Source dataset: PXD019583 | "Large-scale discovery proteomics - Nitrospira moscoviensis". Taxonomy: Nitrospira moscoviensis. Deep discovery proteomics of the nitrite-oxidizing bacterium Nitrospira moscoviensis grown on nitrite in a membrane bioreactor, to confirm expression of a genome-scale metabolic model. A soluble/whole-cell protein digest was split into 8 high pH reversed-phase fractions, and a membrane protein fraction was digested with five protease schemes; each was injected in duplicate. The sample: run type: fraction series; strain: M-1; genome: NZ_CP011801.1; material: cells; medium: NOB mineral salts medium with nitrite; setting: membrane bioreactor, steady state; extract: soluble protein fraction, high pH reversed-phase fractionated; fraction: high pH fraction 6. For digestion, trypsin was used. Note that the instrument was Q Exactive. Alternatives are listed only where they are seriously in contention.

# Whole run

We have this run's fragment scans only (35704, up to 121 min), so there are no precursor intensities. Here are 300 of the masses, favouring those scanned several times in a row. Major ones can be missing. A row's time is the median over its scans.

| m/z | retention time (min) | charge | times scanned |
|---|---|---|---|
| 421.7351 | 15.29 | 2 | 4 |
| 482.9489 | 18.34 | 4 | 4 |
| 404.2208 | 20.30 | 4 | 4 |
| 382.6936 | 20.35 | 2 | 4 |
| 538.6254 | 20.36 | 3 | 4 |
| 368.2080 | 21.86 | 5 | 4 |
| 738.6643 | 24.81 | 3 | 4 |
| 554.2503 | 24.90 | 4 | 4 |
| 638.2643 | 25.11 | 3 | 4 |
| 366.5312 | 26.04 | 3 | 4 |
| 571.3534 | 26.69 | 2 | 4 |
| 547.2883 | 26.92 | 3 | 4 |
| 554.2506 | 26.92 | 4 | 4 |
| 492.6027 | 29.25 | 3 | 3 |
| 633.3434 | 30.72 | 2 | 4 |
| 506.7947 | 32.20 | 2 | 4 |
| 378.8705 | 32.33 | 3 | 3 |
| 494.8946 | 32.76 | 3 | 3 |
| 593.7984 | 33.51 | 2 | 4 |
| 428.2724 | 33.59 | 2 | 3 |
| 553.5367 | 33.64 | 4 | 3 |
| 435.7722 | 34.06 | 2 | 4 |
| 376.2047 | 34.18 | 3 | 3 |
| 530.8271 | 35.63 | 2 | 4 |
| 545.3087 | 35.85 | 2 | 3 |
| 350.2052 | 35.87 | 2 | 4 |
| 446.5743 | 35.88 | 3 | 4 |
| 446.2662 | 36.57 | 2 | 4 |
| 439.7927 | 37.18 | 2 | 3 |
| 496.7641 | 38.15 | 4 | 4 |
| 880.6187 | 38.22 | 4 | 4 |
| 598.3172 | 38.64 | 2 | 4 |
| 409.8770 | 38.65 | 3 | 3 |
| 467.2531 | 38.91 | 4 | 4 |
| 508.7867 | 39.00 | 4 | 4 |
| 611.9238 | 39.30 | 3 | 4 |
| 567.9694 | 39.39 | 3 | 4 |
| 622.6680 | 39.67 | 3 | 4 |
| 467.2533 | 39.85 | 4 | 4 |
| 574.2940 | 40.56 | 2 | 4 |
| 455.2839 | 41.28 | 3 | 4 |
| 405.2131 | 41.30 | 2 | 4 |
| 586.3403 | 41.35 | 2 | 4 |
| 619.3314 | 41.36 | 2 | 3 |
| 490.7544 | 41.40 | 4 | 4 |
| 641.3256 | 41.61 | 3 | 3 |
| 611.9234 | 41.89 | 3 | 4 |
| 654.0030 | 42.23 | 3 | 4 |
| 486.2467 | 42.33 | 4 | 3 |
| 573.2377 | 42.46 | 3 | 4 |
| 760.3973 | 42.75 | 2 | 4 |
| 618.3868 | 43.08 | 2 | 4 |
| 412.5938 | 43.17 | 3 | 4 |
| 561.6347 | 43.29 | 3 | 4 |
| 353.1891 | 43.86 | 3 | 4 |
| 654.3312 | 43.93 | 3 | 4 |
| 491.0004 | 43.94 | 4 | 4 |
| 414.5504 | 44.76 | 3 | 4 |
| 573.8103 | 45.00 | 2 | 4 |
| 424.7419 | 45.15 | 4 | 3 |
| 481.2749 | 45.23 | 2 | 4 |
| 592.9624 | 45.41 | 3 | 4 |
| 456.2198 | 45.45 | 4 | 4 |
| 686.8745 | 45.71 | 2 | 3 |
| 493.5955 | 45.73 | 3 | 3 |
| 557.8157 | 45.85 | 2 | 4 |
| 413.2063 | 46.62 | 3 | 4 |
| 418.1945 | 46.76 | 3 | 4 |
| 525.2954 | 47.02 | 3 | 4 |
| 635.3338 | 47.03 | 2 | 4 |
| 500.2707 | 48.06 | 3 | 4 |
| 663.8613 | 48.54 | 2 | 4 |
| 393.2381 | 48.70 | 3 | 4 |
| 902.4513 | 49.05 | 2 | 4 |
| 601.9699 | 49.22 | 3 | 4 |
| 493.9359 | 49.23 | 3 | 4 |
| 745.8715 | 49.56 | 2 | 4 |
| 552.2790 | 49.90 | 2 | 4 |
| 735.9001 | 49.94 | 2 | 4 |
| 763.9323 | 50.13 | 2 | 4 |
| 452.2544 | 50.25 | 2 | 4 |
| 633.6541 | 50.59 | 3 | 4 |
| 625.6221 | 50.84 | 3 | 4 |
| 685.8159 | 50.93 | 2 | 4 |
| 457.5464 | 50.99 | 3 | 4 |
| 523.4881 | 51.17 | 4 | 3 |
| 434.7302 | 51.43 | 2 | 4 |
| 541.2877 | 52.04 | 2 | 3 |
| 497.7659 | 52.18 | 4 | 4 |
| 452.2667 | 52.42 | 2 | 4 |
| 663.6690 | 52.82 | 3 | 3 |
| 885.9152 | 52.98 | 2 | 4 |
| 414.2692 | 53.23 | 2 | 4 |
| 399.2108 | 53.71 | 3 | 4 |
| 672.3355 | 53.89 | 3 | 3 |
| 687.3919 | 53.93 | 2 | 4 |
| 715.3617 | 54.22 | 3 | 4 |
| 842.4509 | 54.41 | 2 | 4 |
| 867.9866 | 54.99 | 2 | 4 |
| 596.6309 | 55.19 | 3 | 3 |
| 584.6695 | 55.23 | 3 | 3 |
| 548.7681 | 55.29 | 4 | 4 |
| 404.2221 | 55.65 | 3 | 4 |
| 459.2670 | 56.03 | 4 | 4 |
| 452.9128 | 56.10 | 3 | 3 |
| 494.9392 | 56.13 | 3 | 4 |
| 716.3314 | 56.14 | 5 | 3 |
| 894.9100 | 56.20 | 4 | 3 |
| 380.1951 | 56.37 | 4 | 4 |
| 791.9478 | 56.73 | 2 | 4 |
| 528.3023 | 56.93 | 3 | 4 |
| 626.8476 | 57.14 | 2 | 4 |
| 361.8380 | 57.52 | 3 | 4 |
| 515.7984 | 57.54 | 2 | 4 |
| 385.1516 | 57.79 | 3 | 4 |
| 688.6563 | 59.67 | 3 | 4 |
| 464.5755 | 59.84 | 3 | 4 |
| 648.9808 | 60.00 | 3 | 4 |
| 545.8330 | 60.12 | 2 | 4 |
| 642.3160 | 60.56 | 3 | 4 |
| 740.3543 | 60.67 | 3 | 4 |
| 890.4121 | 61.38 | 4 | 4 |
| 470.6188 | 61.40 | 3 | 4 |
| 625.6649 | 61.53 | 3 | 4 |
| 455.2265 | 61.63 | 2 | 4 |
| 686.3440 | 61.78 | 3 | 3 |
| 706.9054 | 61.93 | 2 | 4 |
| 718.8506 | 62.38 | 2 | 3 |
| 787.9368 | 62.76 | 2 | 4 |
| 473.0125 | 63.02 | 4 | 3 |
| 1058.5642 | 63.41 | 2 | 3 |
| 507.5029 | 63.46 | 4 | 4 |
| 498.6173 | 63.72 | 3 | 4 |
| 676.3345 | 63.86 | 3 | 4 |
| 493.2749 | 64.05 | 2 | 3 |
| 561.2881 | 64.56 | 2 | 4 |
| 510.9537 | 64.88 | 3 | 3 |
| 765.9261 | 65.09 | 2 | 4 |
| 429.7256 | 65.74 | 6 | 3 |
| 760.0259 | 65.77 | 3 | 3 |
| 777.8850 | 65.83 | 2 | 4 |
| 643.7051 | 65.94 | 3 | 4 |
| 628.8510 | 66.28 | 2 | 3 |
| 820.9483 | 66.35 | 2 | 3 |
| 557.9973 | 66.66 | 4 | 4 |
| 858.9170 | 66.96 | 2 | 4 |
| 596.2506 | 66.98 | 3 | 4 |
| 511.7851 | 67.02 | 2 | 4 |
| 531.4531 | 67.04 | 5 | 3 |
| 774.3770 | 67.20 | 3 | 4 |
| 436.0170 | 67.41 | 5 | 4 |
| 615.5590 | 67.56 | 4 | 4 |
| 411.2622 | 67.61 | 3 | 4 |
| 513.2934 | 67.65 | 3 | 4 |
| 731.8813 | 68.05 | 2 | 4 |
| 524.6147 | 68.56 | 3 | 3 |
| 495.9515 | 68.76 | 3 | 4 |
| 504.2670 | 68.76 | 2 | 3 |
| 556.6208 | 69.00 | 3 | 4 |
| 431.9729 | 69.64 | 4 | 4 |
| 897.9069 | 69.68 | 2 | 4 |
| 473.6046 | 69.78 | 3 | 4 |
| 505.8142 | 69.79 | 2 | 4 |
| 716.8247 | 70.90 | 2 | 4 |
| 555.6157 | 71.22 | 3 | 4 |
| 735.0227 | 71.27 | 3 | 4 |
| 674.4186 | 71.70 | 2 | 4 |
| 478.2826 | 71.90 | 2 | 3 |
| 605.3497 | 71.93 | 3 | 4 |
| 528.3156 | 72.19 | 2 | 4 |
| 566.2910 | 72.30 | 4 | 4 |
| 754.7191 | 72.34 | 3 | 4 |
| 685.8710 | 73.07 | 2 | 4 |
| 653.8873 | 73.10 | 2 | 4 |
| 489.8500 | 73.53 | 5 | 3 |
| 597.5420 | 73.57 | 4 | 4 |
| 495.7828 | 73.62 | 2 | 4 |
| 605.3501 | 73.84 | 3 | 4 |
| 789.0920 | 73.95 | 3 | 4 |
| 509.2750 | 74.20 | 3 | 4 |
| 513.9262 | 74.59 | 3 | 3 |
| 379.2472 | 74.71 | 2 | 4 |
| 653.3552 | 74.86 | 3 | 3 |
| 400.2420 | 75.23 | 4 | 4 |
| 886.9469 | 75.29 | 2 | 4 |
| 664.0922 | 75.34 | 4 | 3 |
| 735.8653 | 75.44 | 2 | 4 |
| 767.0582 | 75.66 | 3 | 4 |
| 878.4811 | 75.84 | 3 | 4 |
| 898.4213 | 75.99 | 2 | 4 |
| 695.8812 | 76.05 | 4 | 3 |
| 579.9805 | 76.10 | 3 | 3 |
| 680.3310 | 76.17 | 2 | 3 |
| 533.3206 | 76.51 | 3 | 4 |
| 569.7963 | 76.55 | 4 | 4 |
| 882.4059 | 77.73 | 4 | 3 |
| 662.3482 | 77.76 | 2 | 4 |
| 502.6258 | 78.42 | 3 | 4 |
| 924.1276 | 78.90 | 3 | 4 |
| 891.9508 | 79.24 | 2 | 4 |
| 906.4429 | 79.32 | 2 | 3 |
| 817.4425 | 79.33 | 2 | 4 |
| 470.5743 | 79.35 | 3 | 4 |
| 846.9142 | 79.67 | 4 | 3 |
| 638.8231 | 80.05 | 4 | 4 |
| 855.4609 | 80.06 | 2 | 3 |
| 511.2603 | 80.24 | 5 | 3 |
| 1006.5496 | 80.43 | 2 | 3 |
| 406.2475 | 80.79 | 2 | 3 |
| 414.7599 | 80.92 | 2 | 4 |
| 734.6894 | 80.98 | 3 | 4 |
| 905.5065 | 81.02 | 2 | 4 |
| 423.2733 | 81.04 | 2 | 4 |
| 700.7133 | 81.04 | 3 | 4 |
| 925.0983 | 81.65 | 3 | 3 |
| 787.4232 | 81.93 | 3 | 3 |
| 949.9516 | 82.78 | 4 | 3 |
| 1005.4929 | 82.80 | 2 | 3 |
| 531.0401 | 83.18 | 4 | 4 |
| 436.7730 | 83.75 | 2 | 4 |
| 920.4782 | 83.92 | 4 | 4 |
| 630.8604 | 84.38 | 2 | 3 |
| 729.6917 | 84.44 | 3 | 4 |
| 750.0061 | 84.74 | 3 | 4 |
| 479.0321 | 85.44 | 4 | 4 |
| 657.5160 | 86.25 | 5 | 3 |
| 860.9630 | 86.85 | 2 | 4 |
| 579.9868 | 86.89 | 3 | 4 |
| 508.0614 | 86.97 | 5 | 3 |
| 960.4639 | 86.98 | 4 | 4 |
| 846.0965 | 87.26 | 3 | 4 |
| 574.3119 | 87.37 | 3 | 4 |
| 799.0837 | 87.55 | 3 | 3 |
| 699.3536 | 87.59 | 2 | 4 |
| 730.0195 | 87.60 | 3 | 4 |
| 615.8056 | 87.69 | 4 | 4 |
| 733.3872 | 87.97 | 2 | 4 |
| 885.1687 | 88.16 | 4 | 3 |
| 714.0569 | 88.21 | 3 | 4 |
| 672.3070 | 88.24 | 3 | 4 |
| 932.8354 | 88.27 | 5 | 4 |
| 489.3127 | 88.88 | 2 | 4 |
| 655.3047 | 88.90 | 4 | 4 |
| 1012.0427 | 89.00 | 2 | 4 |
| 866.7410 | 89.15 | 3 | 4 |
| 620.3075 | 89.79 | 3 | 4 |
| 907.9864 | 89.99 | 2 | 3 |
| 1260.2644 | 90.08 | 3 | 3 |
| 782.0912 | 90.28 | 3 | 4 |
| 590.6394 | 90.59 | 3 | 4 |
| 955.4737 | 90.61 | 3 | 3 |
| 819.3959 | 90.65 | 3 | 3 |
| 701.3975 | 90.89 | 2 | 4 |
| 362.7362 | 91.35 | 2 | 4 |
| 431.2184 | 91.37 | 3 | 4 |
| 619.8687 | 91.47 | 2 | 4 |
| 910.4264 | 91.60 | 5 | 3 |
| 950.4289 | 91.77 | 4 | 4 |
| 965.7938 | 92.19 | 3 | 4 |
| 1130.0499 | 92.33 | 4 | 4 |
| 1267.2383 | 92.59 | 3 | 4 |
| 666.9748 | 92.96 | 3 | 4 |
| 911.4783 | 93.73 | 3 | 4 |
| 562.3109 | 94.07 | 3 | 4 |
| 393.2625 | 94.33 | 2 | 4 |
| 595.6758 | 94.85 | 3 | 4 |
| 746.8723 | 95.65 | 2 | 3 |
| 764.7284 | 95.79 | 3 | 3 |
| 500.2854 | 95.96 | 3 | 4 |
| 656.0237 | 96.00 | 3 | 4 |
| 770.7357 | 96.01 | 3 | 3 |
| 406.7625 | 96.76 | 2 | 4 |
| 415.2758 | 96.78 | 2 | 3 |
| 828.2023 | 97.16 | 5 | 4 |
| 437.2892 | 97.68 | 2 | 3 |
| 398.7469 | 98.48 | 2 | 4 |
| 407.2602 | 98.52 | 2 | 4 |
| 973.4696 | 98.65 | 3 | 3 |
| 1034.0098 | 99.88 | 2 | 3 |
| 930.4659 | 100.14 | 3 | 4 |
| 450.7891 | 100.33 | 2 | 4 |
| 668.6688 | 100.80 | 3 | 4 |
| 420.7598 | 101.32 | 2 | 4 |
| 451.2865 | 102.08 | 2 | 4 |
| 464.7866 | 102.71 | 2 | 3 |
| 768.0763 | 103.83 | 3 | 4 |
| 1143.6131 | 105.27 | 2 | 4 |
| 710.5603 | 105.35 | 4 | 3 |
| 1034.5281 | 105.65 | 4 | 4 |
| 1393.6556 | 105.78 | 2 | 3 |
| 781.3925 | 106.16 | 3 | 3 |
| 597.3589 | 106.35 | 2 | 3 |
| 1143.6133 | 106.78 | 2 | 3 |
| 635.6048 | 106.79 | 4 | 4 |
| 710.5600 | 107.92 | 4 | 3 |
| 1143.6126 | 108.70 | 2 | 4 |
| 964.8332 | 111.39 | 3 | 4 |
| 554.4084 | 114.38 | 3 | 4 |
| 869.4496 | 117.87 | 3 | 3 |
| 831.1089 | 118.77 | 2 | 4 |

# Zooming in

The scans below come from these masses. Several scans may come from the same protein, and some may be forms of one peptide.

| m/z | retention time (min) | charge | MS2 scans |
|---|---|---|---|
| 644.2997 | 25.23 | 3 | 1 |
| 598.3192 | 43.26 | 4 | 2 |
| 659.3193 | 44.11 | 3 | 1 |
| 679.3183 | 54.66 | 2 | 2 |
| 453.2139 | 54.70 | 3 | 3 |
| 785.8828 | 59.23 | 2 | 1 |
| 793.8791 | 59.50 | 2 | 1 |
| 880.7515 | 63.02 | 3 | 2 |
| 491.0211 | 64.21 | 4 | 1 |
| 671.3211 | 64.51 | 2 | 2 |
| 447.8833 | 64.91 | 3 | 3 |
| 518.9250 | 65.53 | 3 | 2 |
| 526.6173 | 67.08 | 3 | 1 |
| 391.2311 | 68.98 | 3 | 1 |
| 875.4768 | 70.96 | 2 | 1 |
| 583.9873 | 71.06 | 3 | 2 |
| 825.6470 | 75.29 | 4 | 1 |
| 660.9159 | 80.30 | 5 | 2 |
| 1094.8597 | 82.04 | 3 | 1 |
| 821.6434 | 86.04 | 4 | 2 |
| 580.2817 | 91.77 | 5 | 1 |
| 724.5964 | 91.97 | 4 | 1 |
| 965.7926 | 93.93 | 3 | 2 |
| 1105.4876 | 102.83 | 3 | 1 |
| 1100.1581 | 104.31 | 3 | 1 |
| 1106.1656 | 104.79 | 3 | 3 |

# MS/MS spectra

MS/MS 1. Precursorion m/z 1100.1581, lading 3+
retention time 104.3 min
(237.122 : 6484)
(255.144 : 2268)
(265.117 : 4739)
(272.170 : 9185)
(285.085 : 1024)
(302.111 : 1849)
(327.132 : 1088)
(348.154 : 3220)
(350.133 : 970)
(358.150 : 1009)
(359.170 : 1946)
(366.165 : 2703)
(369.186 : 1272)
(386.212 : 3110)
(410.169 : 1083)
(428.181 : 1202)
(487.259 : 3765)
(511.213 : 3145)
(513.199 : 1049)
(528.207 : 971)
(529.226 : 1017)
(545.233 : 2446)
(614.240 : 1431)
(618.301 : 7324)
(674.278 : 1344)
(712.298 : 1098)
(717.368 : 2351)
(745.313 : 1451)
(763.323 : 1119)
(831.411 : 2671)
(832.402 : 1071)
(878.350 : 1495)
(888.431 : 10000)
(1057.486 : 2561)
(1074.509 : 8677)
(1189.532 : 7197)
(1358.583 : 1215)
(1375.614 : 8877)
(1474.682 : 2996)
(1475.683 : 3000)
Annotation: [(272.170, "y2"), (386.212, "y3"), (487.259, "y4"), (618.301, "y5"), (717.368, "y6"), (831.411, "y7"), (888.431, "y8"), (1074.509, "y9"), (1189.532, "y10"), (1375.614, "y11"), (1474.682, "y12"), (265.117, "b2"), (366.165, "b3"), (529.226, "b4"), (763.323, "b6"), (878.350, "b7"), (255.144, "y2-NH3"), (369.186, "y3-NH3"), (1057.486, "y9-NH3"), (1358.583, "y11-NH3"), (348.154, "b3-H2O"), (511.213, "b4-H2O"), (674.278, "b5-H2O"), (745.313, "b6-H2O"), (237.122, "a2"), (302.111, "internal WD"), (327.132, "internal YY"), (350.133, "internal YAD"), (358.150, "internal WGN"), (359.170, "internal PFN"), (410.169, "internal YTY-H2O"), (428.181, "internal YTY"), (513.199, "internal YYAD"), (545.233, "internal PFNGE"), (1475.683, "y12 isotope")]
Best match: TYTYYADPFNGETTSLVWDWGNVMTNPR
Chance of being right: 99%

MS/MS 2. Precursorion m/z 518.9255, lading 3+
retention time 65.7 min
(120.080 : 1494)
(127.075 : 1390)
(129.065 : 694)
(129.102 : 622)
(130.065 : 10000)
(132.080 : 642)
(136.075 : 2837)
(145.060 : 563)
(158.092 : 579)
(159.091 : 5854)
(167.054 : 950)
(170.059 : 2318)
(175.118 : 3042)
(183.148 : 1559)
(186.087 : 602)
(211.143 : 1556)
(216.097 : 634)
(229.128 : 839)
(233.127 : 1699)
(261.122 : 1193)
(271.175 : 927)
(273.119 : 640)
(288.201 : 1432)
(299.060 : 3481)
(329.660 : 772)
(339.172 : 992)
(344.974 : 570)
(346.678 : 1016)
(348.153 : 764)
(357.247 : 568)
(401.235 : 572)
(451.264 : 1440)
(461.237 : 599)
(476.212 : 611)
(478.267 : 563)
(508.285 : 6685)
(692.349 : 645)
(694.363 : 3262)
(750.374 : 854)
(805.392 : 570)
Annotation: [(175.118, "y1"), (288.201, "y2"), (451.264, "y3"), (508.285, "y4"), (694.363, "y5"), (211.143, "b2"), (461.237, "b4"), (158.092, "y1-NH3"), (271.175, "y2-NH3"), (339.172, "y5-NH3++"), (805.392, "y6-NH3"), (183.148, "a2"), (145.060, "internal SG"), (186.087, "internal GQ"), (216.097, "internal SQ"), (233.127, "internal PY-CO"), (261.122, "internal PY"), (273.119, "internal QSG"), (348.153, "internal PYS"), (476.212, "internal PYSQ"), (136.075, "immonium Y"), (159.091, "immonium W")]
Best match: LPYSQSGQWGYLR
Chance of being right: 99%

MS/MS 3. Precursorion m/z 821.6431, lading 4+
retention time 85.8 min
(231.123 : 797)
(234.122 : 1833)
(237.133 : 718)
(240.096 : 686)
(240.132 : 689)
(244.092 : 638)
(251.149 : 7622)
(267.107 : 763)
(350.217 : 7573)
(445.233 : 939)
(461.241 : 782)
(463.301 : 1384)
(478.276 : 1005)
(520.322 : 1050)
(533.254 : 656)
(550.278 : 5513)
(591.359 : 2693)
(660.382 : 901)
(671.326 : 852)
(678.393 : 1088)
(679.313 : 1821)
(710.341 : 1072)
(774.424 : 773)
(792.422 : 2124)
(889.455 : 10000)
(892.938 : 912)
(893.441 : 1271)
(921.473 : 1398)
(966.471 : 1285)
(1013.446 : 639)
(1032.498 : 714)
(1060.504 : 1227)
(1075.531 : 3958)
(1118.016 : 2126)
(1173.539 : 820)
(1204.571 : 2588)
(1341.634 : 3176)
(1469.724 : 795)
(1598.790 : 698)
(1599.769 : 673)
Annotation: [(550.278, "y4"), (679.313, "y5"), (889.455, "y7"), (445.233, "y7++"), (1075.531, "y8"), (1204.571, "y9"), (1341.634, "y10"), (671.326, "y10++"), (1469.724, "y11"), (892.938, "y14++"), (966.471, "y15++"), (1060.504, "y17++"), (1118.016, "y18++"), (251.149, "b2"), (350.217, "b3"), (463.301, "b4"), (520.322, "b5"), (591.359, "b6"), (678.393, "b7"), (921.473, "b9"), (461.241, "b9++"), (533.254, "y4-NH3"), (1173.539, "y19-NH3++"), (660.382, "b7-H2O"), (774.424, "b8-H2O"), (1032.498, "b10-NH3"), (237.133, "internal HV"), (244.092, "internal NE"), (267.107, "internal HE"), (893.441, "y14++ isotope")]
Best match: IHVIGASNEQN(deam)GMFSVEKHEWPIEPFMR
Chance of being right: 98%

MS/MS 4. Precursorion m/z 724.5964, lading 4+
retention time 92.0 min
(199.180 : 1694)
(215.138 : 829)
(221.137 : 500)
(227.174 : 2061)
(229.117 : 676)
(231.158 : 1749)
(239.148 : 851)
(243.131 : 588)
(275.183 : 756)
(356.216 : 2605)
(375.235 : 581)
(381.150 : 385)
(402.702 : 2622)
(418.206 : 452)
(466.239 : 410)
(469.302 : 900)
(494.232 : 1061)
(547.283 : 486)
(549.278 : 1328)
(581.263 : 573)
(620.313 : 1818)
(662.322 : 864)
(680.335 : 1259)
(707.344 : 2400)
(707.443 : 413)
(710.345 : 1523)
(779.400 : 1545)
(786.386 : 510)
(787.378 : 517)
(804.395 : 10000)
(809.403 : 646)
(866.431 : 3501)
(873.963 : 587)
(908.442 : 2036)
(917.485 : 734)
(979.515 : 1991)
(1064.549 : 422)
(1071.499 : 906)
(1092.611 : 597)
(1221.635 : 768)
Annotation: [(549.278, "y5"), (620.313, "y6"), (707.344, "y7"), (804.395, "y8"), (402.702, "y8++"), (917.485, "y9"), (1064.549, "y10"), (381.150, "b4"), (494.232, "b5"), (581.263, "b6"), (680.335, "b7"), (779.400, "b8"), (908.442, "b9"), (1071.499, "b10"), (418.206, "y3-NH3"), (786.386, "y8-H2O"), (787.378, "y8-NH3"), (662.322, "b7-H2O"), (466.239, "a5"), (215.138, "internal TL"), (229.117, "internal VE")]
Best match: GADHISVVEYSGSETLDAFIPSAGGPYR
Chance of being right: 90%
Likely interfering peptide: LLEIIGVYGDSLR, charge 2, m/z 724.41; its peaks: b2 227.174, b3 356.216, y3 375.235, b4 469.302, y5 547.283, y6 710.345, y8 866.431, y9 979.515, y11 1221.635

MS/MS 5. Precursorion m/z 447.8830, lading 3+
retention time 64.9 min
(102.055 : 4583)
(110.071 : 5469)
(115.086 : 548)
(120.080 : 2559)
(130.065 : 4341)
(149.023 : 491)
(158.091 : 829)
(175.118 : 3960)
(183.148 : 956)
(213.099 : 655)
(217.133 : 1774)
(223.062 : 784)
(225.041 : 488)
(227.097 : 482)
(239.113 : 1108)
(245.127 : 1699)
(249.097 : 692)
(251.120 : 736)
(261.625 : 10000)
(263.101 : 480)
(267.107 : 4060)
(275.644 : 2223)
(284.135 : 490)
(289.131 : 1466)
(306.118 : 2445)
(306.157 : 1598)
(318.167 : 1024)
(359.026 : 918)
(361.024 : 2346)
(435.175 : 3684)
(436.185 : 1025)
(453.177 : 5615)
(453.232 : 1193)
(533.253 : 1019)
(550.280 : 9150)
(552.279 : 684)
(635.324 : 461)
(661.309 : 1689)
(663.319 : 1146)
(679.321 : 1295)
Annotation: [(175.118, "y1"), (306.157, "y2"), (453.232, "y3"), (550.280, "y4"), (275.644, "y4++"), (679.321, "y5"), (267.107, "b2"), (227.097, "b3++"), (663.319, "b5"), (158.091, "y1-NH3"), (289.131, "y2-NH3"), (533.253, "y4-NH3"), (661.309, "y5-H2O"), (249.097, "b2-H2O"), (435.175, "b3-H2O"), (239.113, "a2"), (635.324, "a5"), (217.133, "internal PF-CO"), (245.127, "internal PF"), (102.055, "immonium E"), (110.071, "immonium H"), (120.080, "immonium F")]
Best match: HEWPIEPFMR
Chance of being right: 99%

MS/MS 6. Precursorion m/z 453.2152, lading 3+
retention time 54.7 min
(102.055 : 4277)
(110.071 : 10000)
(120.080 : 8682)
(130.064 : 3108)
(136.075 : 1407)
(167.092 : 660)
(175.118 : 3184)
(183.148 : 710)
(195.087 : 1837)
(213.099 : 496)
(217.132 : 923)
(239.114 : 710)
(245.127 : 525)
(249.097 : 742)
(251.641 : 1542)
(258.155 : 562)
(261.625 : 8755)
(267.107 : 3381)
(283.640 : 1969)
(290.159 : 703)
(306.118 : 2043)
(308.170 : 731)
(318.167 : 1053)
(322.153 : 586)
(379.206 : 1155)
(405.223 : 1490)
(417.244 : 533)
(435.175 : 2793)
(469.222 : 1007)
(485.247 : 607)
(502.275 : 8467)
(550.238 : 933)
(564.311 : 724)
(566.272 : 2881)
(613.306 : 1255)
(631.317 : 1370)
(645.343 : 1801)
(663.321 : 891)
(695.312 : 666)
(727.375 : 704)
Against scan 5, this peptide measures about 16.00 Da heavier. Recurring here: that scan's b2, b5 and y1. Shifted by that mass, divided by the ion's charge: scan 5's y2 to 322.153, y3 to 469.222, y4 to 566.272, y4++ to 283.640, y5 to 695.312.
Annotation: [(175.118, "y1"), (322.153, "y2"), (469.222, "y3"), (566.272, "y4"), (283.640, "y4++"), (695.312, "y5"), (267.107, "b2"), (550.238, "b4"), (663.321, "b5"), (258.155, "y2-CH4SO"), (405.223, "y3-CH4SO"), (502.275, "y4-CH4SO"), (251.641, "y4-CH4SO++"), (631.317, "y5-CH4SO"), (249.097, "b2-H2O"), (435.175, "b3-H2O"), (239.114, "a2"), (217.132, "internal PF-CO"), (245.127, "internal PF"), (102.055, "immonium E"), (110.071, "immonium H"), (120.080, "immonium F")]
Best match: HEWPIEPFM(ox)R
Chance of being right: 99%
Likely interfering peptide: HGLAIGHGHGPTDHFYFLER, charge 5, m/z 453.02; its peaks: b2 195.087, b3 308.170, b4 379.206, y3 417.244, y4 564.311, y5 727.375

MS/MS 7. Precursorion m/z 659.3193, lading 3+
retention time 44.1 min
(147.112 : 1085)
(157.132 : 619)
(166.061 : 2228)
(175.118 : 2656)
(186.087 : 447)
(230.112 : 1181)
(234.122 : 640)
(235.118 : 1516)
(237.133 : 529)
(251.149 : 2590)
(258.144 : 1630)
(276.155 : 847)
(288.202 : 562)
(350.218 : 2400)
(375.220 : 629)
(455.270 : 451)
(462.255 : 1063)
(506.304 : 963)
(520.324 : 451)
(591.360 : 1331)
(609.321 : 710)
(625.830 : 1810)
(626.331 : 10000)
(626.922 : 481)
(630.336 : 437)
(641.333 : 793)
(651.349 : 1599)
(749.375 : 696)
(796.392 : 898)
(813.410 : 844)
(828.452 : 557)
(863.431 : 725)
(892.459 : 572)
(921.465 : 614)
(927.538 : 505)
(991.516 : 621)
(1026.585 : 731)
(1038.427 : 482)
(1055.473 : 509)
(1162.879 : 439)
Against scan 3, this peptide measures about 1307.61 Da lighter. Recurring here: scan 3's b2, b3, b5, b6 and b9.
Annotation: [(147.112, "y1"), (276.155, "y2"), (375.220, "y3"), (462.255, "y4"), (609.321, "y5"), (1055.473, "y9"), (251.149, "b2"), (350.218, "b3"), (520.324, "b5"), (591.360, "b6"), (921.465, "b9"), (258.144, "y2-H2O"), (749.375, "y7-CH4SO")]
Best match: IHVIGASNEQNGM(ox)FSVEK
Chance of being right: 99%

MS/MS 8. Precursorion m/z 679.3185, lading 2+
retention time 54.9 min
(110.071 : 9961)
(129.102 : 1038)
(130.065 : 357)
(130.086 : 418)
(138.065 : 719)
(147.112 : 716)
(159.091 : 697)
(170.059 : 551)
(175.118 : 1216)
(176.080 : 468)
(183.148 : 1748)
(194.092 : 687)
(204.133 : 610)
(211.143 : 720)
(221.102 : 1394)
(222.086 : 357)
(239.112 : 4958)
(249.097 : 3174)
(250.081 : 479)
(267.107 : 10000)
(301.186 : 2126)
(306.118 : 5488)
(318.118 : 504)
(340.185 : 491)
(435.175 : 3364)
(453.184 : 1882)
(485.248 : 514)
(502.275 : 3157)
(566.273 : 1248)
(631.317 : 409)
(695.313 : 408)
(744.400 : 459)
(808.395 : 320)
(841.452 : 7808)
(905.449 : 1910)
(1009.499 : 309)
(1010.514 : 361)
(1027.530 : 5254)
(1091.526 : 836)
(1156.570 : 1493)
The same neutral mass as scan 6, in a different charge state and at about the same time. Shared peaks include scan 6's b2, y1, y4 and y5.
Annotation: [(175.118, "y1"), (566.273, "y4"), (695.313, "y5"), (808.395, "y6"), (905.449, "y7"), (1091.526, "y8"), (267.107, "b2"), (453.184, "b3"), (502.275, "y4-CH4SO"), (631.317, "y5-CH4SO"), (744.400, "y6-CH4SO"), (841.452, "y7-CH4SO"), (1027.530, "y8-CH4SO"), (1156.570, "y9-CH4SO"), (249.097, "b2-H2O"), (435.175, "b3-H2O"), (239.112, "a2"), (183.148, "internal PI-CO"), (211.143, "internal PI"), (340.185, "internal PIE"), (110.071, "immonium H"), (159.091, "immonium W")]
Best match: HEWPIEPFM(ox)R
Chance of being right: 99%

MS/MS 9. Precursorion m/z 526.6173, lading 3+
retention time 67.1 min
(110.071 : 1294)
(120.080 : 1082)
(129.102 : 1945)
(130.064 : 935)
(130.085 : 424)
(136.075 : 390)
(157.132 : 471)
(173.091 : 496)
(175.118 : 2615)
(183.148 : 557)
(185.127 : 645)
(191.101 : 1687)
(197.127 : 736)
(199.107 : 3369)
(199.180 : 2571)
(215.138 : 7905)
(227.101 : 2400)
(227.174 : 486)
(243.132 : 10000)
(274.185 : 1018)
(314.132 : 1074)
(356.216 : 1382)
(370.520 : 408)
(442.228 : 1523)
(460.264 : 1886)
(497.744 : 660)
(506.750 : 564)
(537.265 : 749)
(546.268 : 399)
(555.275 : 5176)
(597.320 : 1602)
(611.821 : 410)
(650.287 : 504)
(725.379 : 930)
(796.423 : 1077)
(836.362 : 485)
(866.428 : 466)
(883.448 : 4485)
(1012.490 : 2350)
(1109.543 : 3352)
Annotation: [(175.118, "y1"), (274.185, "y2"), (460.264, "y3"), (597.320, "y4"), (725.379, "y5"), (796.423, "y6"), (883.448, "y7"), (442.228, "y7++"), (1012.490, "y8"), (506.750, "y8++"), (1109.543, "y9"), (555.275, "y9++"), (611.821, "y10++"), (243.132, "b2"), (356.216, "b3"), (866.428, "y7-NH3"), (497.744, "y8-H2O++"), (546.268, "y9-H2O++"), (215.138, "a2"), (199.107, "internal PE-CO"), (199.180, "internal LL-CO"), (227.101, "internal PE"), (227.174, "internal LL"), (314.132, "internal PES"), (650.287, "internal PESAQH"), (110.071, "immonium H")]
Best match: LELLPESAQHWVR
Chance of being right: 99%

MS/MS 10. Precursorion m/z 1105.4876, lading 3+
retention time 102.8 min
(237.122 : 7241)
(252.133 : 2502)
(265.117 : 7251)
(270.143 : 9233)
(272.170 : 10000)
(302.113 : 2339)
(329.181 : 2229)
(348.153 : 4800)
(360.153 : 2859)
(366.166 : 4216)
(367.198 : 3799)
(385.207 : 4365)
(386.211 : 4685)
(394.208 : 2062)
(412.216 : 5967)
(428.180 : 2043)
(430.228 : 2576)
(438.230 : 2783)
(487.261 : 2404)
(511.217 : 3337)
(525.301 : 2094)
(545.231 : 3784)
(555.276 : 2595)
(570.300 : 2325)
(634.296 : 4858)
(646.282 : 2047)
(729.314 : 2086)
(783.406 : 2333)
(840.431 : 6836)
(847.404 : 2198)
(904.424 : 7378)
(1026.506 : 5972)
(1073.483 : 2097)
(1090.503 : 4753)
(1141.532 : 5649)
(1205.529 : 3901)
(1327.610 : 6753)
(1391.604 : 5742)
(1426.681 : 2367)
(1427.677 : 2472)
Relative to scan 1, the neutral mass is about 15.99 Da heavier. Shared peaks include scan 1's b2, b3, y2, y3 and y4. Shifted by that mass: scan 1's y5 to 634.296, y7 to 847.404, y8 to 904.424, y9 to 1090.503, y10 to 1205.529.
Annotation: [(272.170, "y2"), (386.211, "y3"), (487.261, "y4"), (634.296, "y5"), (847.404, "y7"), (904.424, "y8"), (1090.503, "y9"), (1205.529, "y10"), (1391.604, "y11"), (265.117, "b2"), (366.166, "b3"), (570.300, "y5-CH4SO"), (783.406, "y7-CH4SO"), (840.431, "y8-CH4SO"), (1026.506, "y9-CH4SO"), (1073.483, "y9-NH3"), (1141.532, "y10-CH4SO"), (1327.610, "y11-CH4SO"), (1426.681, "y12-CH4SO"), (348.153, "b3-H2O"), (511.217, "b4-H2O"), (237.122, "a2"), (302.113, "internal WD"), (360.153, "internal DPF"), (428.180, "internal YTY"), (545.231, "internal PFNGE"), (646.282, "internal PFNGET"), (1427.677, "y12-CH4SO isotope")]
Best match: TYTYYADPFNGETTSLVWDWGNVM(ox)TNPR
Chance of being right: 90%

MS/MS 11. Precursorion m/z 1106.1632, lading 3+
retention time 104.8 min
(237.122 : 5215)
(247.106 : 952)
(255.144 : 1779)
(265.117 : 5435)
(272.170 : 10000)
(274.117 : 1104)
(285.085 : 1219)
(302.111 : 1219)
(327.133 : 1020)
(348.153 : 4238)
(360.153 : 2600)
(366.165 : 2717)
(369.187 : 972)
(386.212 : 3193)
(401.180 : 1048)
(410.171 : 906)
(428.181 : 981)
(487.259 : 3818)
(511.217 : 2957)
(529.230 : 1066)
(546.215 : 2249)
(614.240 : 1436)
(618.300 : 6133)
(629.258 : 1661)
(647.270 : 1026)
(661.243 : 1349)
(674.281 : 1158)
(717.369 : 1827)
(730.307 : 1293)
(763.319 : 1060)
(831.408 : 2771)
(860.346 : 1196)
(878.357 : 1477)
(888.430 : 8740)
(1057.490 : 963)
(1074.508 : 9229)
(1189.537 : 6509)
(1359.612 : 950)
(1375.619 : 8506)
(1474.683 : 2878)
Annotation: [(272.170, "y2"), (386.212, "y3"), (487.259, "y4"), (618.300, "y5"), (717.369, "y6"), (831.408, "y7"), (888.430, "y8"), (1074.508, "y9"), (1189.537, "y10"), (1375.619, "y11"), (1474.683, "y12"), (265.117, "b2"), (366.165, "b3"), (529.230, "b4"), (763.319, "b6"), (878.357, "b7"), (255.144, "y2-NH3"), (369.187, "y3-NH3"), (1057.490, "y9-NH3"), (247.106, "b2-H2O"), (348.153, "b3-H2O"), (511.217, "b4-H2O"), (674.281, "b5-H2O"), (860.346, "b7-H2O"), (237.122, "a2"), (274.117, "internal WD-CO"), (302.111, "internal WD"), (327.133, "internal YY"), (401.180, "internal VWD"), (410.171, "internal YTY-H2O"), (428.181, "internal YTY")]
Best match: TYTYYADP(ox)FNGETTSLVWDWGNVMTNPR at M+2
Chance of being right: 98%

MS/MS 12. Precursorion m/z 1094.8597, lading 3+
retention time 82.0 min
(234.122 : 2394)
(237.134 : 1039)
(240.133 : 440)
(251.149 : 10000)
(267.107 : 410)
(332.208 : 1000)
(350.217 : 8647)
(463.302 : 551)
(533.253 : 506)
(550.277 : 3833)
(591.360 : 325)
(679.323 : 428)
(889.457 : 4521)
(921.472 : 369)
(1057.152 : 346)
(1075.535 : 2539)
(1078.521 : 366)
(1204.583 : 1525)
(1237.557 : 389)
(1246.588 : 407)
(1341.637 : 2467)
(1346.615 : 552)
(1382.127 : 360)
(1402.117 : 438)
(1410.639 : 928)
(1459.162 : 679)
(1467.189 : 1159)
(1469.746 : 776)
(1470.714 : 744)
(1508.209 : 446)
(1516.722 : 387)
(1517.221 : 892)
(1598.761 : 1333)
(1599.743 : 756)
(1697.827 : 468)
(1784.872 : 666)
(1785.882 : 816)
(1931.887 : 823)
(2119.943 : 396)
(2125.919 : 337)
Relative to scan 3, the neutral mass is about 0.99 Da lighter. Recurring here: that scan's b9, y4, y5, y7, y8, y9, y10 and y11.
Annotation: [(550.277, "y4"), (679.323, "y5"), (889.457, "y7"), (1075.535, "y8"), (1204.583, "y9"), (1341.637, "y10"), (1469.746, "y11"), (1598.761, "y12"), (1697.827, "y13"), (1784.872, "y14"), (1346.615, "y22++"), (1382.127, "y23++"), (1410.639, "y24++"), (1467.189, "y25++"), (1516.722, "y26++"), (251.149, "b2"), (350.217, "b3"), (463.302, "b4"), (591.360, "b6"), (921.472, "b9"), (533.253, "y4-NH3"), (1237.557, "y20-NH3++"), (1402.117, "y24-NH3++"), (1508.209, "y26-NH3++"), (332.208, "b3-H2O"), (237.134, "internal HV"), (267.107, "internal HE"), (1517.221, "y26++ isotope"), (1785.882, "y14 isotope")]
Best match: IHVIGASNEQNGMFSVEKHEWPIEPFMR
Chance of being right: 99%

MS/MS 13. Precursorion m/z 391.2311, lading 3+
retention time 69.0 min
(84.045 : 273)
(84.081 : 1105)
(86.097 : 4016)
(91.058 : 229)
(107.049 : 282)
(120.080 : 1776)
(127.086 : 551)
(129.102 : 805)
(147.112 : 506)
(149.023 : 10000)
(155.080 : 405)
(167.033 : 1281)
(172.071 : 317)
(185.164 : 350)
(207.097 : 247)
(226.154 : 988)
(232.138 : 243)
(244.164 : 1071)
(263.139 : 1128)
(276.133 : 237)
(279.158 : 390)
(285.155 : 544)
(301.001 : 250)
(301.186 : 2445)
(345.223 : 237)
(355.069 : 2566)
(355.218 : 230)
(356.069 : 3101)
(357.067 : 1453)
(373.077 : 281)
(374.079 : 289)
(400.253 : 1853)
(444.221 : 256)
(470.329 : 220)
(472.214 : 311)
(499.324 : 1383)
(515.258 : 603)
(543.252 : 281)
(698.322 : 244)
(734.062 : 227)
Annotation: [(147.112, "y1"), (244.164, "y2"), (301.186, "y3"), (400.253, "y4"), (499.324, "y5"), (172.071, "b2"), (285.155, "b3"), (129.102, "y1-H2O"), (226.154, "y2-H2O"), (472.214, "b5-NH3"), (543.252, "b6-NH3"), (276.133, "internal FGA"), (84.081, "immonium K-NH3"), (86.097, "immonium L/I"), (120.080, "immonium F")]
Best match: NGLFGAIVVGPK
Chance of being right: 99%

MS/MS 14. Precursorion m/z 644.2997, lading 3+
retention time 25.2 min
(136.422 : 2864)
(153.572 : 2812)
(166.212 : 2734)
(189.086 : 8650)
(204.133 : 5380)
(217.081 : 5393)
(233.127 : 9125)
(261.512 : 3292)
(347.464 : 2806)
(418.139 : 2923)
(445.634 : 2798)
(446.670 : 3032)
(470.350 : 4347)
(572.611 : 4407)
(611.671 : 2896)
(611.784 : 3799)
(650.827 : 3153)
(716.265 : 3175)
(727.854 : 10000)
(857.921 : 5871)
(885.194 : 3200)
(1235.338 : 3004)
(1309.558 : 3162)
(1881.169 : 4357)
Annotation: [(204.133, "y2"), (727.854, "y12++"), (857.921, "y14++"), (217.081, "b2"), (189.086, "a2")]
Best match: SEPYKYREEQGC(cam)SLGK
Chance of being right: 60%
Alternative assignments: something else [40%]

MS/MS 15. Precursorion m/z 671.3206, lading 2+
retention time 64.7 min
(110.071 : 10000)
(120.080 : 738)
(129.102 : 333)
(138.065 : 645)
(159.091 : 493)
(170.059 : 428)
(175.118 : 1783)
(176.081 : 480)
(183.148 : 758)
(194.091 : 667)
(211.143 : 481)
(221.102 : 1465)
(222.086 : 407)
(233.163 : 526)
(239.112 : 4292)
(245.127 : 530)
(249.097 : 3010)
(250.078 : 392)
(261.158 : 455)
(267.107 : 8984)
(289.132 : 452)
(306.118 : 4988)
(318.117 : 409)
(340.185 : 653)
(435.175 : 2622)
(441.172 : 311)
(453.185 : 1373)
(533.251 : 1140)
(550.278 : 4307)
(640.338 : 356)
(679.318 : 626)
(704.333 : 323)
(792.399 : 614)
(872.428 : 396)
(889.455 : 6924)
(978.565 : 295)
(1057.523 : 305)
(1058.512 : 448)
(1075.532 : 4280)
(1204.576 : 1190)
The same neutral mass as scan 5, at another charge and at about the same time. The peaks in common include that scan's b2, y1, y4 and y5.
Annotation: [(175.118, "y1"), (550.278, "y4"), (679.318, "y5"), (792.399, "y6"), (889.455, "y7"), (1075.532, "y8"), (1204.576, "y9"), (267.107, "b2"), (453.185, "b3"), (289.132, "y2-NH3"), (533.251, "y4-NH3"), (872.428, "y7-NH3"), (1057.523, "y8-H2O"), (1058.512, "y8-NH3"), (249.097, "b2-H2O"), (435.175, "b3-H2O"), (239.112, "a2"), (183.148, "internal PI-CO"), (211.143, "internal PI"), (245.127, "internal PF"), (340.185, "internal PIE"), (110.071, "immonium H"), (120.080, "immonium F"), (159.091, "immonium W")]
Best match: HEWPIEPFMR
Chance of being right: 99%

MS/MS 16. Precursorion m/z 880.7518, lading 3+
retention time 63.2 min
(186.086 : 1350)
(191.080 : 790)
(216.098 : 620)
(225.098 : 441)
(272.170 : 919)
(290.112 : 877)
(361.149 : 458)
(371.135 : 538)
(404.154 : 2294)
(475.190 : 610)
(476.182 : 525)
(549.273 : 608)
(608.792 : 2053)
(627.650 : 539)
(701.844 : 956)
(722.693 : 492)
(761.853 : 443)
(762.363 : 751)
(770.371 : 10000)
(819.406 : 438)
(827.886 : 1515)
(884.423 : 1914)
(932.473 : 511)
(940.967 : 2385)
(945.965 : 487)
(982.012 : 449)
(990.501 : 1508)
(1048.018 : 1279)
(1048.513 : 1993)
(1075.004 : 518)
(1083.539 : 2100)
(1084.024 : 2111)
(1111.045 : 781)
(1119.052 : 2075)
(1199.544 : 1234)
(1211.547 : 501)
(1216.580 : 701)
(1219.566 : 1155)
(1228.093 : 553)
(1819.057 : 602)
Annotation: [(549.273, "y4"), (819.406, "y6"), (1216.580, "y10"), (608.792, "y10++"), (701.844, "y12++"), (770.371, "y13++"), (827.886, "y14++"), (884.423, "y15++"), (940.967, "y16++"), (990.501, "y17++"), (1048.018, "y18++"), (1083.539, "y19++"), (1119.052, "y20++"), (1228.093, "y21++"), (186.086, "b2"), (404.154, "b3"), (475.190, "b4"), (1199.544, "y10-NH3"), (761.853, "y13-NH3++"), (932.473, "y16-NH3++"), (1075.004, "y19-NH3++"), (1219.566, "y21-NH3++"), (225.098, "internal HS"), (290.112, "internal AW(diox)"), (361.149, "internal AW(diox)A"), (1048.513, "y18++ isotope")]
Best match: NAW(diox)AADVIIDHSVPGNENRPNYR
Chance of being right: 90%

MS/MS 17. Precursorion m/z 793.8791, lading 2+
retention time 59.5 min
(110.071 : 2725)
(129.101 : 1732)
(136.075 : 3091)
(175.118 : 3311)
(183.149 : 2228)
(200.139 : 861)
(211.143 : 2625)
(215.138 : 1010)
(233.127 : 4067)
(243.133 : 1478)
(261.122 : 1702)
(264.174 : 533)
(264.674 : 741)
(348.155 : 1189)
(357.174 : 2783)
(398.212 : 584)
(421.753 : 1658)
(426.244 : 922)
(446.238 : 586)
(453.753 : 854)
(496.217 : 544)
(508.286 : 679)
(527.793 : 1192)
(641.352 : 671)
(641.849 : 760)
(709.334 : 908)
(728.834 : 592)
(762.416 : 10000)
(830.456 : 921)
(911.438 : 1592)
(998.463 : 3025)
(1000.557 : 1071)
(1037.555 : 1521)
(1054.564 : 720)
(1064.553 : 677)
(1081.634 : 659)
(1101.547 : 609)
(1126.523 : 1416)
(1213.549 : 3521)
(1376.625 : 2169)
Compared with scan 2, this peptide measures about 31.99 Da heavier. The peaks in common include that scan's b2, y1 and y4.
Annotation: [(175.118, "y1"), (508.286, "y4"), (911.438, "y7"), (998.463, "y8"), (1126.523, "y9"), (1213.549, "y10"), (1376.625, "y11"), (211.143, "b2"), (709.334, "y5-NH3"), (183.149, "a2"), (348.155, "internal PYS"), (136.075, "immonium Y")]
Best match: LPYSQSGQW(diox)GYLR
Chance of being right: 90%

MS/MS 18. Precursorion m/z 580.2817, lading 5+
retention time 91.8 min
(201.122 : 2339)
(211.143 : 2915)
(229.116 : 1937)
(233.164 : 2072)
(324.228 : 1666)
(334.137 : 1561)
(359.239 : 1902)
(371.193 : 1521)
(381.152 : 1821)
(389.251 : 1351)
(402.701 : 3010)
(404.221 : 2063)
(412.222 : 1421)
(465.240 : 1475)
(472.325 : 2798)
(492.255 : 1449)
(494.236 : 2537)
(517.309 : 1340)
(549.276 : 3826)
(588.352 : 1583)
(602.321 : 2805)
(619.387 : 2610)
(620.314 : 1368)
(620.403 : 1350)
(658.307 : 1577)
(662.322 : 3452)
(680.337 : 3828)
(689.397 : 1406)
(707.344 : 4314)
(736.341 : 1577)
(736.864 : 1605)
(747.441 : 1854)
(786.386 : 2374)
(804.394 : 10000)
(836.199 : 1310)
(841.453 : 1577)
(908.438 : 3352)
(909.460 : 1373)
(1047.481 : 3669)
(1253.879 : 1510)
Annotation: [(492.255, "y4"), (549.276, "y5"), (620.314, "y6"), (707.344, "y7"), (804.394, "y8"), (402.701, "y8++"), (381.152, "b4"), (494.236, "b5"), (680.337, "b7"), (908.438, "b9"), (786.386, "y8-H2O"), (662.322, "b7-H2O"), (201.122, "internal IS"), (211.143, "internal IP"), (229.116, "internal VE"), (334.137, "internal DAF")]
Best match: GADHISVVEYSGSETLDAFIPSAGGPYR at M+2
Chance of being right: 90%

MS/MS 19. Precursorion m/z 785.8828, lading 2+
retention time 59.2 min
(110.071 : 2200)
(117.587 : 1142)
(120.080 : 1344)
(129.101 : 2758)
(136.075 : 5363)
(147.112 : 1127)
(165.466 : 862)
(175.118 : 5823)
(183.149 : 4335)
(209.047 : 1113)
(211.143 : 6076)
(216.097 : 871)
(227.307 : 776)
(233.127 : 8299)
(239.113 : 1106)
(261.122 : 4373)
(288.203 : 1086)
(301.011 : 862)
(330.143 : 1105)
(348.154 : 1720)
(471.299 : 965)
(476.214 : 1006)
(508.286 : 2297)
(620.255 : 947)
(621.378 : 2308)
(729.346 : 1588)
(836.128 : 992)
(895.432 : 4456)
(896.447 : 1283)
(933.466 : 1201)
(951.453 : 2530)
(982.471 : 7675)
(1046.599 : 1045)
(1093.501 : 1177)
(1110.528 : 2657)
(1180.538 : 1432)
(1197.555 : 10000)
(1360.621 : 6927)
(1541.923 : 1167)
Against scan 2, this peptide measures about 16.00 Da heavier. Recurring here: scan 2's b2, y1, y2 and y4.
Annotation: [(175.118, "y1"), (288.203, "y2"), (508.286, "y4"), (895.432, "y7"), (982.471, "y8"), (1110.528, "y9"), (1197.555, "y10"), (1360.621, "y11"), (729.346, "y12++"), (211.143, "b2"), (1093.501, "y9-NH3"), (1180.538, "y10-NH3"), (183.149, "a2"), (216.097, "internal SQ"), (233.127, "internal PY-CO"), (261.122, "internal PY"), (330.143, "internal PYS-H2O"), (348.154, "internal PYS"), (476.214, "internal PYSQ"), (136.075, "immonium Y")]
Best match: LPYSQSGQW(ox)GYLR
Chance of being right: 70%
Alternative assignments: something else [30%]

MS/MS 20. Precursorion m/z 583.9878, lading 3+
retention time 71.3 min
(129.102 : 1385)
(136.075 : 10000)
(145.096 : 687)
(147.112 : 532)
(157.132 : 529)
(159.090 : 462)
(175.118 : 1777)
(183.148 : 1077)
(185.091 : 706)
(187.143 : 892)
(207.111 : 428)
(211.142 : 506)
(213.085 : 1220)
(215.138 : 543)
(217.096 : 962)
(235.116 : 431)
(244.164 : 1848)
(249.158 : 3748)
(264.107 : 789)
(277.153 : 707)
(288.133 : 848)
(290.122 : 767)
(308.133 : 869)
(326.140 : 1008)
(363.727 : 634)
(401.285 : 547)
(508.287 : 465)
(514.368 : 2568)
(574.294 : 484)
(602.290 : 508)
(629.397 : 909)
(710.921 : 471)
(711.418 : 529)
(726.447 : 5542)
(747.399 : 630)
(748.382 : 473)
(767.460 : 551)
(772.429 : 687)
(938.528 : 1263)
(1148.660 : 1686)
Annotation: [(175.118, "y1"), (401.285, "y3"), (514.368, "y4"), (629.397, "y5"), (726.447, "y6"), (363.727, "y6++"), (938.528, "y8"), (1148.660, "y10"), (277.153, "b2"), (602.290, "b5"), (249.158, "a2"), (574.294, "a5"), (183.148, "internal PL-CO"), (185.091, "internal PD-CO"), (211.142, "internal PL"), (213.085, "internal PD"), (235.116, "internal HP"), (136.075, "immonium Y")]
Best match: YLSTHPLPDPDLLIR
Chance of being right: 99%

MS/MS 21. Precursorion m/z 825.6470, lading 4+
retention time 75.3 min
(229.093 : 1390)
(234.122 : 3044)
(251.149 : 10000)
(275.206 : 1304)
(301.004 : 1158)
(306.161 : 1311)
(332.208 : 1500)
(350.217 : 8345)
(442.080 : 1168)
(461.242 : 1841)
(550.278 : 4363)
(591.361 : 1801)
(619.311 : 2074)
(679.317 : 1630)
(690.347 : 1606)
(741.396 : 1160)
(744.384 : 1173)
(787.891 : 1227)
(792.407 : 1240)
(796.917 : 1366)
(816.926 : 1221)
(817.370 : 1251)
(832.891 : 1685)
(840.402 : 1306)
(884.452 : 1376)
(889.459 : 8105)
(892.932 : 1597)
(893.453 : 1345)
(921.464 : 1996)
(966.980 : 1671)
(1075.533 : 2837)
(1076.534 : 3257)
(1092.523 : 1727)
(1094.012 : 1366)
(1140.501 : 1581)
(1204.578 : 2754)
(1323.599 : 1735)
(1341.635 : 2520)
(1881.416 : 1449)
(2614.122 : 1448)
Annotation: [(306.161, "y2"), (550.278, "y4"), (679.317, "y5"), (792.407, "y6"), (889.459, "y7"), (1075.533, "y8"), (1204.578, "y9"), (1341.635, "y10"), (892.932, "y14++"), (251.149, "b2"), (350.217, "b3"), (591.361, "b6"), (921.464, "b9"), (461.242, "b9++"), (332.208, "b3-H2O"), (1076.534, "y8 isotope")]
Best match: IHVIGASNEQNGM(ox)FSVEKHEWPIEPFMR at M+1
Chance of being right: 80%
Alternative assignments: IHVIGASNEQN(deam)GM(ox)FSVEKHEWPIEPFMR [5%]

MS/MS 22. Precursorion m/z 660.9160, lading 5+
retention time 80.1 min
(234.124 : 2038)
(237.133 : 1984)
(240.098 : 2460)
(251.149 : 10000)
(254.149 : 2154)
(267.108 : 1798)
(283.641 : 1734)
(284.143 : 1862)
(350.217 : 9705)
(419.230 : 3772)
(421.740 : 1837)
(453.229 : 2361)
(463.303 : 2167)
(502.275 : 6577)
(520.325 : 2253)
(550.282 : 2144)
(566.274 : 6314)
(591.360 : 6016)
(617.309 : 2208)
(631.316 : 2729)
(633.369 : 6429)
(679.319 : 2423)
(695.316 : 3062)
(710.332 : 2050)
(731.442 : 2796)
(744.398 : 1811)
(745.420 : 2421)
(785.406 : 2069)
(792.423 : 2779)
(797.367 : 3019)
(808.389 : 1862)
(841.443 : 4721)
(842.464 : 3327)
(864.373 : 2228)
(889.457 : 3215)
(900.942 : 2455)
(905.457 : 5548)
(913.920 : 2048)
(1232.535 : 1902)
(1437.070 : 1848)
Annotation: [(566.274, "y4"), (283.641, "y4++"), (695.316, "y5"), (808.389, "y6"), (905.457, "y7"), (453.229, "y7++"), (679.319, "y10++"), (900.942, "y14++"), (251.149, "b2"), (350.217, "b3"), (463.303, "b4"), (520.325, "b5"), (591.360, "b6"), (792.423, "b8"), (502.275, "y4-CH4SO"), (631.316, "y5-CH4SO"), (744.398, "y6-CH4SO"), (237.133, "internal HV"), (267.108, "internal HE"), (284.143, "y4++ isotope")]
Best match: IHVIGASNEQN(deam)GMFSVEKHEWPIEPFM(ox)R at M+1
Chance of being right: 75%
Alternative assignments: IHVIGASN(deam)EQNGMFSVEKHEWPIEPFM(ox)R at M+1 [5%]; something else [20%]

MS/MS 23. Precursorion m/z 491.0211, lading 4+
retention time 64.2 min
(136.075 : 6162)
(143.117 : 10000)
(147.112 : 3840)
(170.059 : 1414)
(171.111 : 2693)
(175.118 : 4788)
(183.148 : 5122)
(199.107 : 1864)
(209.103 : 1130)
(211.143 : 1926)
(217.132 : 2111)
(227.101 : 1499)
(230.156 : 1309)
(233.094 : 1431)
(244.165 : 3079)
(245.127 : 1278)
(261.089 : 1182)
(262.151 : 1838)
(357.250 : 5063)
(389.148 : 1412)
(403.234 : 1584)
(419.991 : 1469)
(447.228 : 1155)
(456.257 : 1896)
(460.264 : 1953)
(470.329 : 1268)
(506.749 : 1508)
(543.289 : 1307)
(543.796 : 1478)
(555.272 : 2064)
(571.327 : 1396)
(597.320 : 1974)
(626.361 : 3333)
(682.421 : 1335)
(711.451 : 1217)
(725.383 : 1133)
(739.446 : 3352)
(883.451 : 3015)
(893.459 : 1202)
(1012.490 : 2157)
Against scan 9, the neutral mass is about 383.23 Da heavier. Recurring here: scan 9's y1, y3, y4, y5, y7, y8, y8++ and y9++. Shifted by that mass: scan 9's b2 to 626.361 (b6 here), b3 to 739.446 (b7 here).
Annotation: [(175.118, "y1"), (460.264, "y3"), (597.320, "y4"), (725.383, "y5"), (883.451, "y7"), (1012.490, "y8"), (506.749, "y8++"), (555.272, "y9++"), (171.111, "b2"), (626.361, "b6"), (739.446, "b7"), (143.117, "a2"), (711.451, "a7"), (456.257, "internal GRLE")]
Best match: AVGRLELLPESAQHWVR
Chance of being right: 99%

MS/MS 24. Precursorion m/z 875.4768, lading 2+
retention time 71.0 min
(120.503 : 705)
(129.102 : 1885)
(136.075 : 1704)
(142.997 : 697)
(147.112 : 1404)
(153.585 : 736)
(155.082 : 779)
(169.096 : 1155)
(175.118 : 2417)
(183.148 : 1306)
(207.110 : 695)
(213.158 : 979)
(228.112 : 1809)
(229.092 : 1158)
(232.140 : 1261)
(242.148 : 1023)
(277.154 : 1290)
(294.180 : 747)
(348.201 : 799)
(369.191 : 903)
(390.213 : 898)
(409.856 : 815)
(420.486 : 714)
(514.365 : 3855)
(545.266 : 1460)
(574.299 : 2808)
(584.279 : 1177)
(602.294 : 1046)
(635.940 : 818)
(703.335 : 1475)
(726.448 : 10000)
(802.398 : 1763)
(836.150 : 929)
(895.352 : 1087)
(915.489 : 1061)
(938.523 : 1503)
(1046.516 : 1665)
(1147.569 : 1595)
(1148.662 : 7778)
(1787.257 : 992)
The same neutral mass as scan 20, in a different charge state and at about the same time. The peaks in common include that scan's b2, b5, y1, y4, y6, y8 and y10.
Annotation: [(175.118, "y1"), (514.365, "y4"), (726.448, "y6"), (938.523, "y8"), (1148.662, "y10"), (277.154, "b2"), (602.294, "b5"), (584.279, "b5-H2O"), (574.299, "a5"), (348.201, "internal HPL"), (136.075, "immonium Y")]
Best match: YLSTHPLPDPDLLIR
Chance of being right: 90%

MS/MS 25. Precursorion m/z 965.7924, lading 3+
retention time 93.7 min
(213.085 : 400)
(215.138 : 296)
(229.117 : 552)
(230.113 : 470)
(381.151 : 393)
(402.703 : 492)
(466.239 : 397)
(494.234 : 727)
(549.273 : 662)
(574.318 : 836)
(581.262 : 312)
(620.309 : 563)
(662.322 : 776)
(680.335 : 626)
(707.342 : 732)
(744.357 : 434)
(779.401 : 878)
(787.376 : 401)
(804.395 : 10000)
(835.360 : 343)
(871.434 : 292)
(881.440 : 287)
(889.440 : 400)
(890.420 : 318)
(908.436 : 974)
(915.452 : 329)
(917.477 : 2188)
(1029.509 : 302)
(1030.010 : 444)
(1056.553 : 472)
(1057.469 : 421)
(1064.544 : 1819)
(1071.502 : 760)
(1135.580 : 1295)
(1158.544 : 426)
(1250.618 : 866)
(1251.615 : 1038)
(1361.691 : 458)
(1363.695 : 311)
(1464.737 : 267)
Same neutral mass as scan 4, in a different charge state, but 2 min later. The peaks in common include that scan's b10, y5, y6, y7, y8, y8++, y9 and y10.
Annotation: [(549.273, "y5"), (620.309, "y6"), (707.342, "y7"), (804.395, "y8"), (402.703, "y8++"), (917.477, "y9"), (1064.544, "y10"), (1135.580, "y11"), (1250.618, "y12"), (1363.695, "y13"), (1464.737, "y14"), (381.151, "b4"), (494.234, "b5"), (581.262, "b6"), (680.335, "b7"), (779.401, "b8"), (908.436, "b9"), (1071.502, "b10"), (1158.544, "b11"), (787.376, "y8-NH3"), (662.322, "b7-H2O"), (890.420, "b9-H2O"), (466.239, "a5"), (215.138, "internal TL"), (229.117, "internal VE"), (1251.615, "y12 isotope")]
Best match: GADHISVVEYSGSETLDAFIPSAGGPYR
Chance of being right: 99%

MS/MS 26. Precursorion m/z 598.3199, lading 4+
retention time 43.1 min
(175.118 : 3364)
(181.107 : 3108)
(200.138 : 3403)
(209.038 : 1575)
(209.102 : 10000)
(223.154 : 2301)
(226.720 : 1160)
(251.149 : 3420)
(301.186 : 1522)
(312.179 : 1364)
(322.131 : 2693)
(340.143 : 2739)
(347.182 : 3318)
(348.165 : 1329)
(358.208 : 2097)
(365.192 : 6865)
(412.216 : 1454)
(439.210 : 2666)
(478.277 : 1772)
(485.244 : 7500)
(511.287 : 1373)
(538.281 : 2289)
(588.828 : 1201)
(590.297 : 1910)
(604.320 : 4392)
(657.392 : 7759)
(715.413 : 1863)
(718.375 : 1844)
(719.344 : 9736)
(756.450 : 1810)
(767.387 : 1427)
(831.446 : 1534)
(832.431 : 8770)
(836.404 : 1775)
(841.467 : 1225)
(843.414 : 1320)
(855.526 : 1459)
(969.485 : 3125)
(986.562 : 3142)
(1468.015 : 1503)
Annotation: nothing assigned
Best match: unknown

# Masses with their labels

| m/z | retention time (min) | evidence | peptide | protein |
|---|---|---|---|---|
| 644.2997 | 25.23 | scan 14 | SEPYKYREEQGC(cam)SLGK (uncertain) | Plastocyanin-like domain-containing protein (A0A0K2GHG0), if the peptide is right |
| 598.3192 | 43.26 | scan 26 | unassigned | - |
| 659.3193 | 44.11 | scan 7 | IHVIGASNEQNGM(ox)FSVEK | Plastocyanin-like domain-containing protein (A0A0K2GHG0) |
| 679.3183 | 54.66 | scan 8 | HEWPIEPFM(ox)R | Plastocyanin-like domain-containing protein (A0A0K2GHG0) |
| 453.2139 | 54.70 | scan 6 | HEWPIEPFM(ox)R | Plastocyanin-like domain-containing protein (A0A0K2GHG0) |
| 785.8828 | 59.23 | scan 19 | LPYSQSGQW(ox)GYLR (uncertain) | Plastocyanin-like domain-containing protein (A0A0K2GHG0), if the peptide is right |
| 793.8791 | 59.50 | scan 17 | LPYSQSGQW(diox)GYLR | Plastocyanin-like domain-containing protein (A0A0K2GHG0) |
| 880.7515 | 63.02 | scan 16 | NAW(diox)AADVIIDHSVPGNENRPNYR | Plastocyanin-like domain-containing protein (A0A0K2GHG0) |
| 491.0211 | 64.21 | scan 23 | AVGRLELLPESAQHWVR | ispU |
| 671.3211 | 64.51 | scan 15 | HEWPIEPFMR | Plastocyanin-like domain-containing protein (A0A0K2GHG0) |
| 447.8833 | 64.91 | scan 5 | HEWPIEPFMR | Plastocyanin-like domain-containing protein (A0A0K2GHG0) |
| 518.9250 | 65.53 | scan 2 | LPYSQSGQWGYLR | Plastocyanin-like domain-containing protein (A0A0K2GHG0) |
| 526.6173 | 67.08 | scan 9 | LELLPESAQHWVR | ispU |
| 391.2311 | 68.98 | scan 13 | NGLFGAIVVGPK | Plastocyanin-like domain-containing protein (A0A0K2GHG0) |
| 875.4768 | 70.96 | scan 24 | YLSTHPLPDPDLLIR | ispU |
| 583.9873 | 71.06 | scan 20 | YLSTHPLPDPDLLIR | ispU |
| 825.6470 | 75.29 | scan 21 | IHVIGASNEQNGM(ox)FSVEKHEWPIEPFMR at M+1 (uncertain) | Plastocyanin-like domain-containing protein (A0A0K2GHG0) |
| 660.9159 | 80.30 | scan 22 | IHVIGASNEQN(deam)GMFSVEKHEWPIEPFM(ox)R at M+1 (uncertain) | Plastocyanin-like domain-containing protein (A0A0K2GHG0) |
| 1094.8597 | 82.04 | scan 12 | IHVIGASNEQNGMFSVEKHEWPIEPFMR | Plastocyanin-like domain-containing protein (A0A0K2GHG0) |
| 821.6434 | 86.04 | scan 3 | IHVIGASNEQN(deam)GMFSVEKHEWPIEPFMR | Plastocyanin-like domain-containing protein (A0A0K2GHG0) |
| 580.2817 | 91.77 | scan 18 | GADHISVVEYSGSETLDAFIPSAGGPYR at M+2 | Plastocyanin-like domain-containing protein (A0A0K2GHG0) |
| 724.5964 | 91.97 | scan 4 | GADHISVVEYSGSETLDAFIPSAGGPYR | Plastocyanin-like domain-containing protein (A0A0K2GHG0) |
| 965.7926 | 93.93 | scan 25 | GADHISVVEYSGSETLDAFIPSAGGPYR | Plastocyanin-like domain-containing protein (A0A0K2GHG0) |
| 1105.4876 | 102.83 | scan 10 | TYTYYADPFNGETTSLVWDWGNVM(ox)TNPR | Plastocyanin-like domain-containing protein (A0A0K2GHG0) |
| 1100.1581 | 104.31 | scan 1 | TYTYYADPFNGETTSLVWDWGNVMTNPR | Plastocyanin-like domain-containing protein (A0A0K2GHG0) |
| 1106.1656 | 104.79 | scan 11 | TYTYYADP(ox)FNGETTSLVWDWGNVMTNPR at M+2 | Plastocyanin-like domain-containing protein (A0A0K2GHG0) |

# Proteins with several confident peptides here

- Scans 1, 2, 3, 4, 5, 6, 7, 8, 10, 11, 12, 13, 15, 16, 17, 18, 21, 22 and 25: 8 peptides of Plastocyanin-like domain-containing protein (NITMOv2_3660, A0A0K2GHG0). These scans cover residues 1344-1383, 1400-1422, 1499-1554 and 1566-1578 of its 1614 residues. Scans 14 and 19 may belong here too.
- Scans 9, 20, 23 and 24: 3 peptides of Isoprenyl transferase (ispU, A0A0K2GA60). These scans cover residues 118-134 and 189-203 of its 261 residues.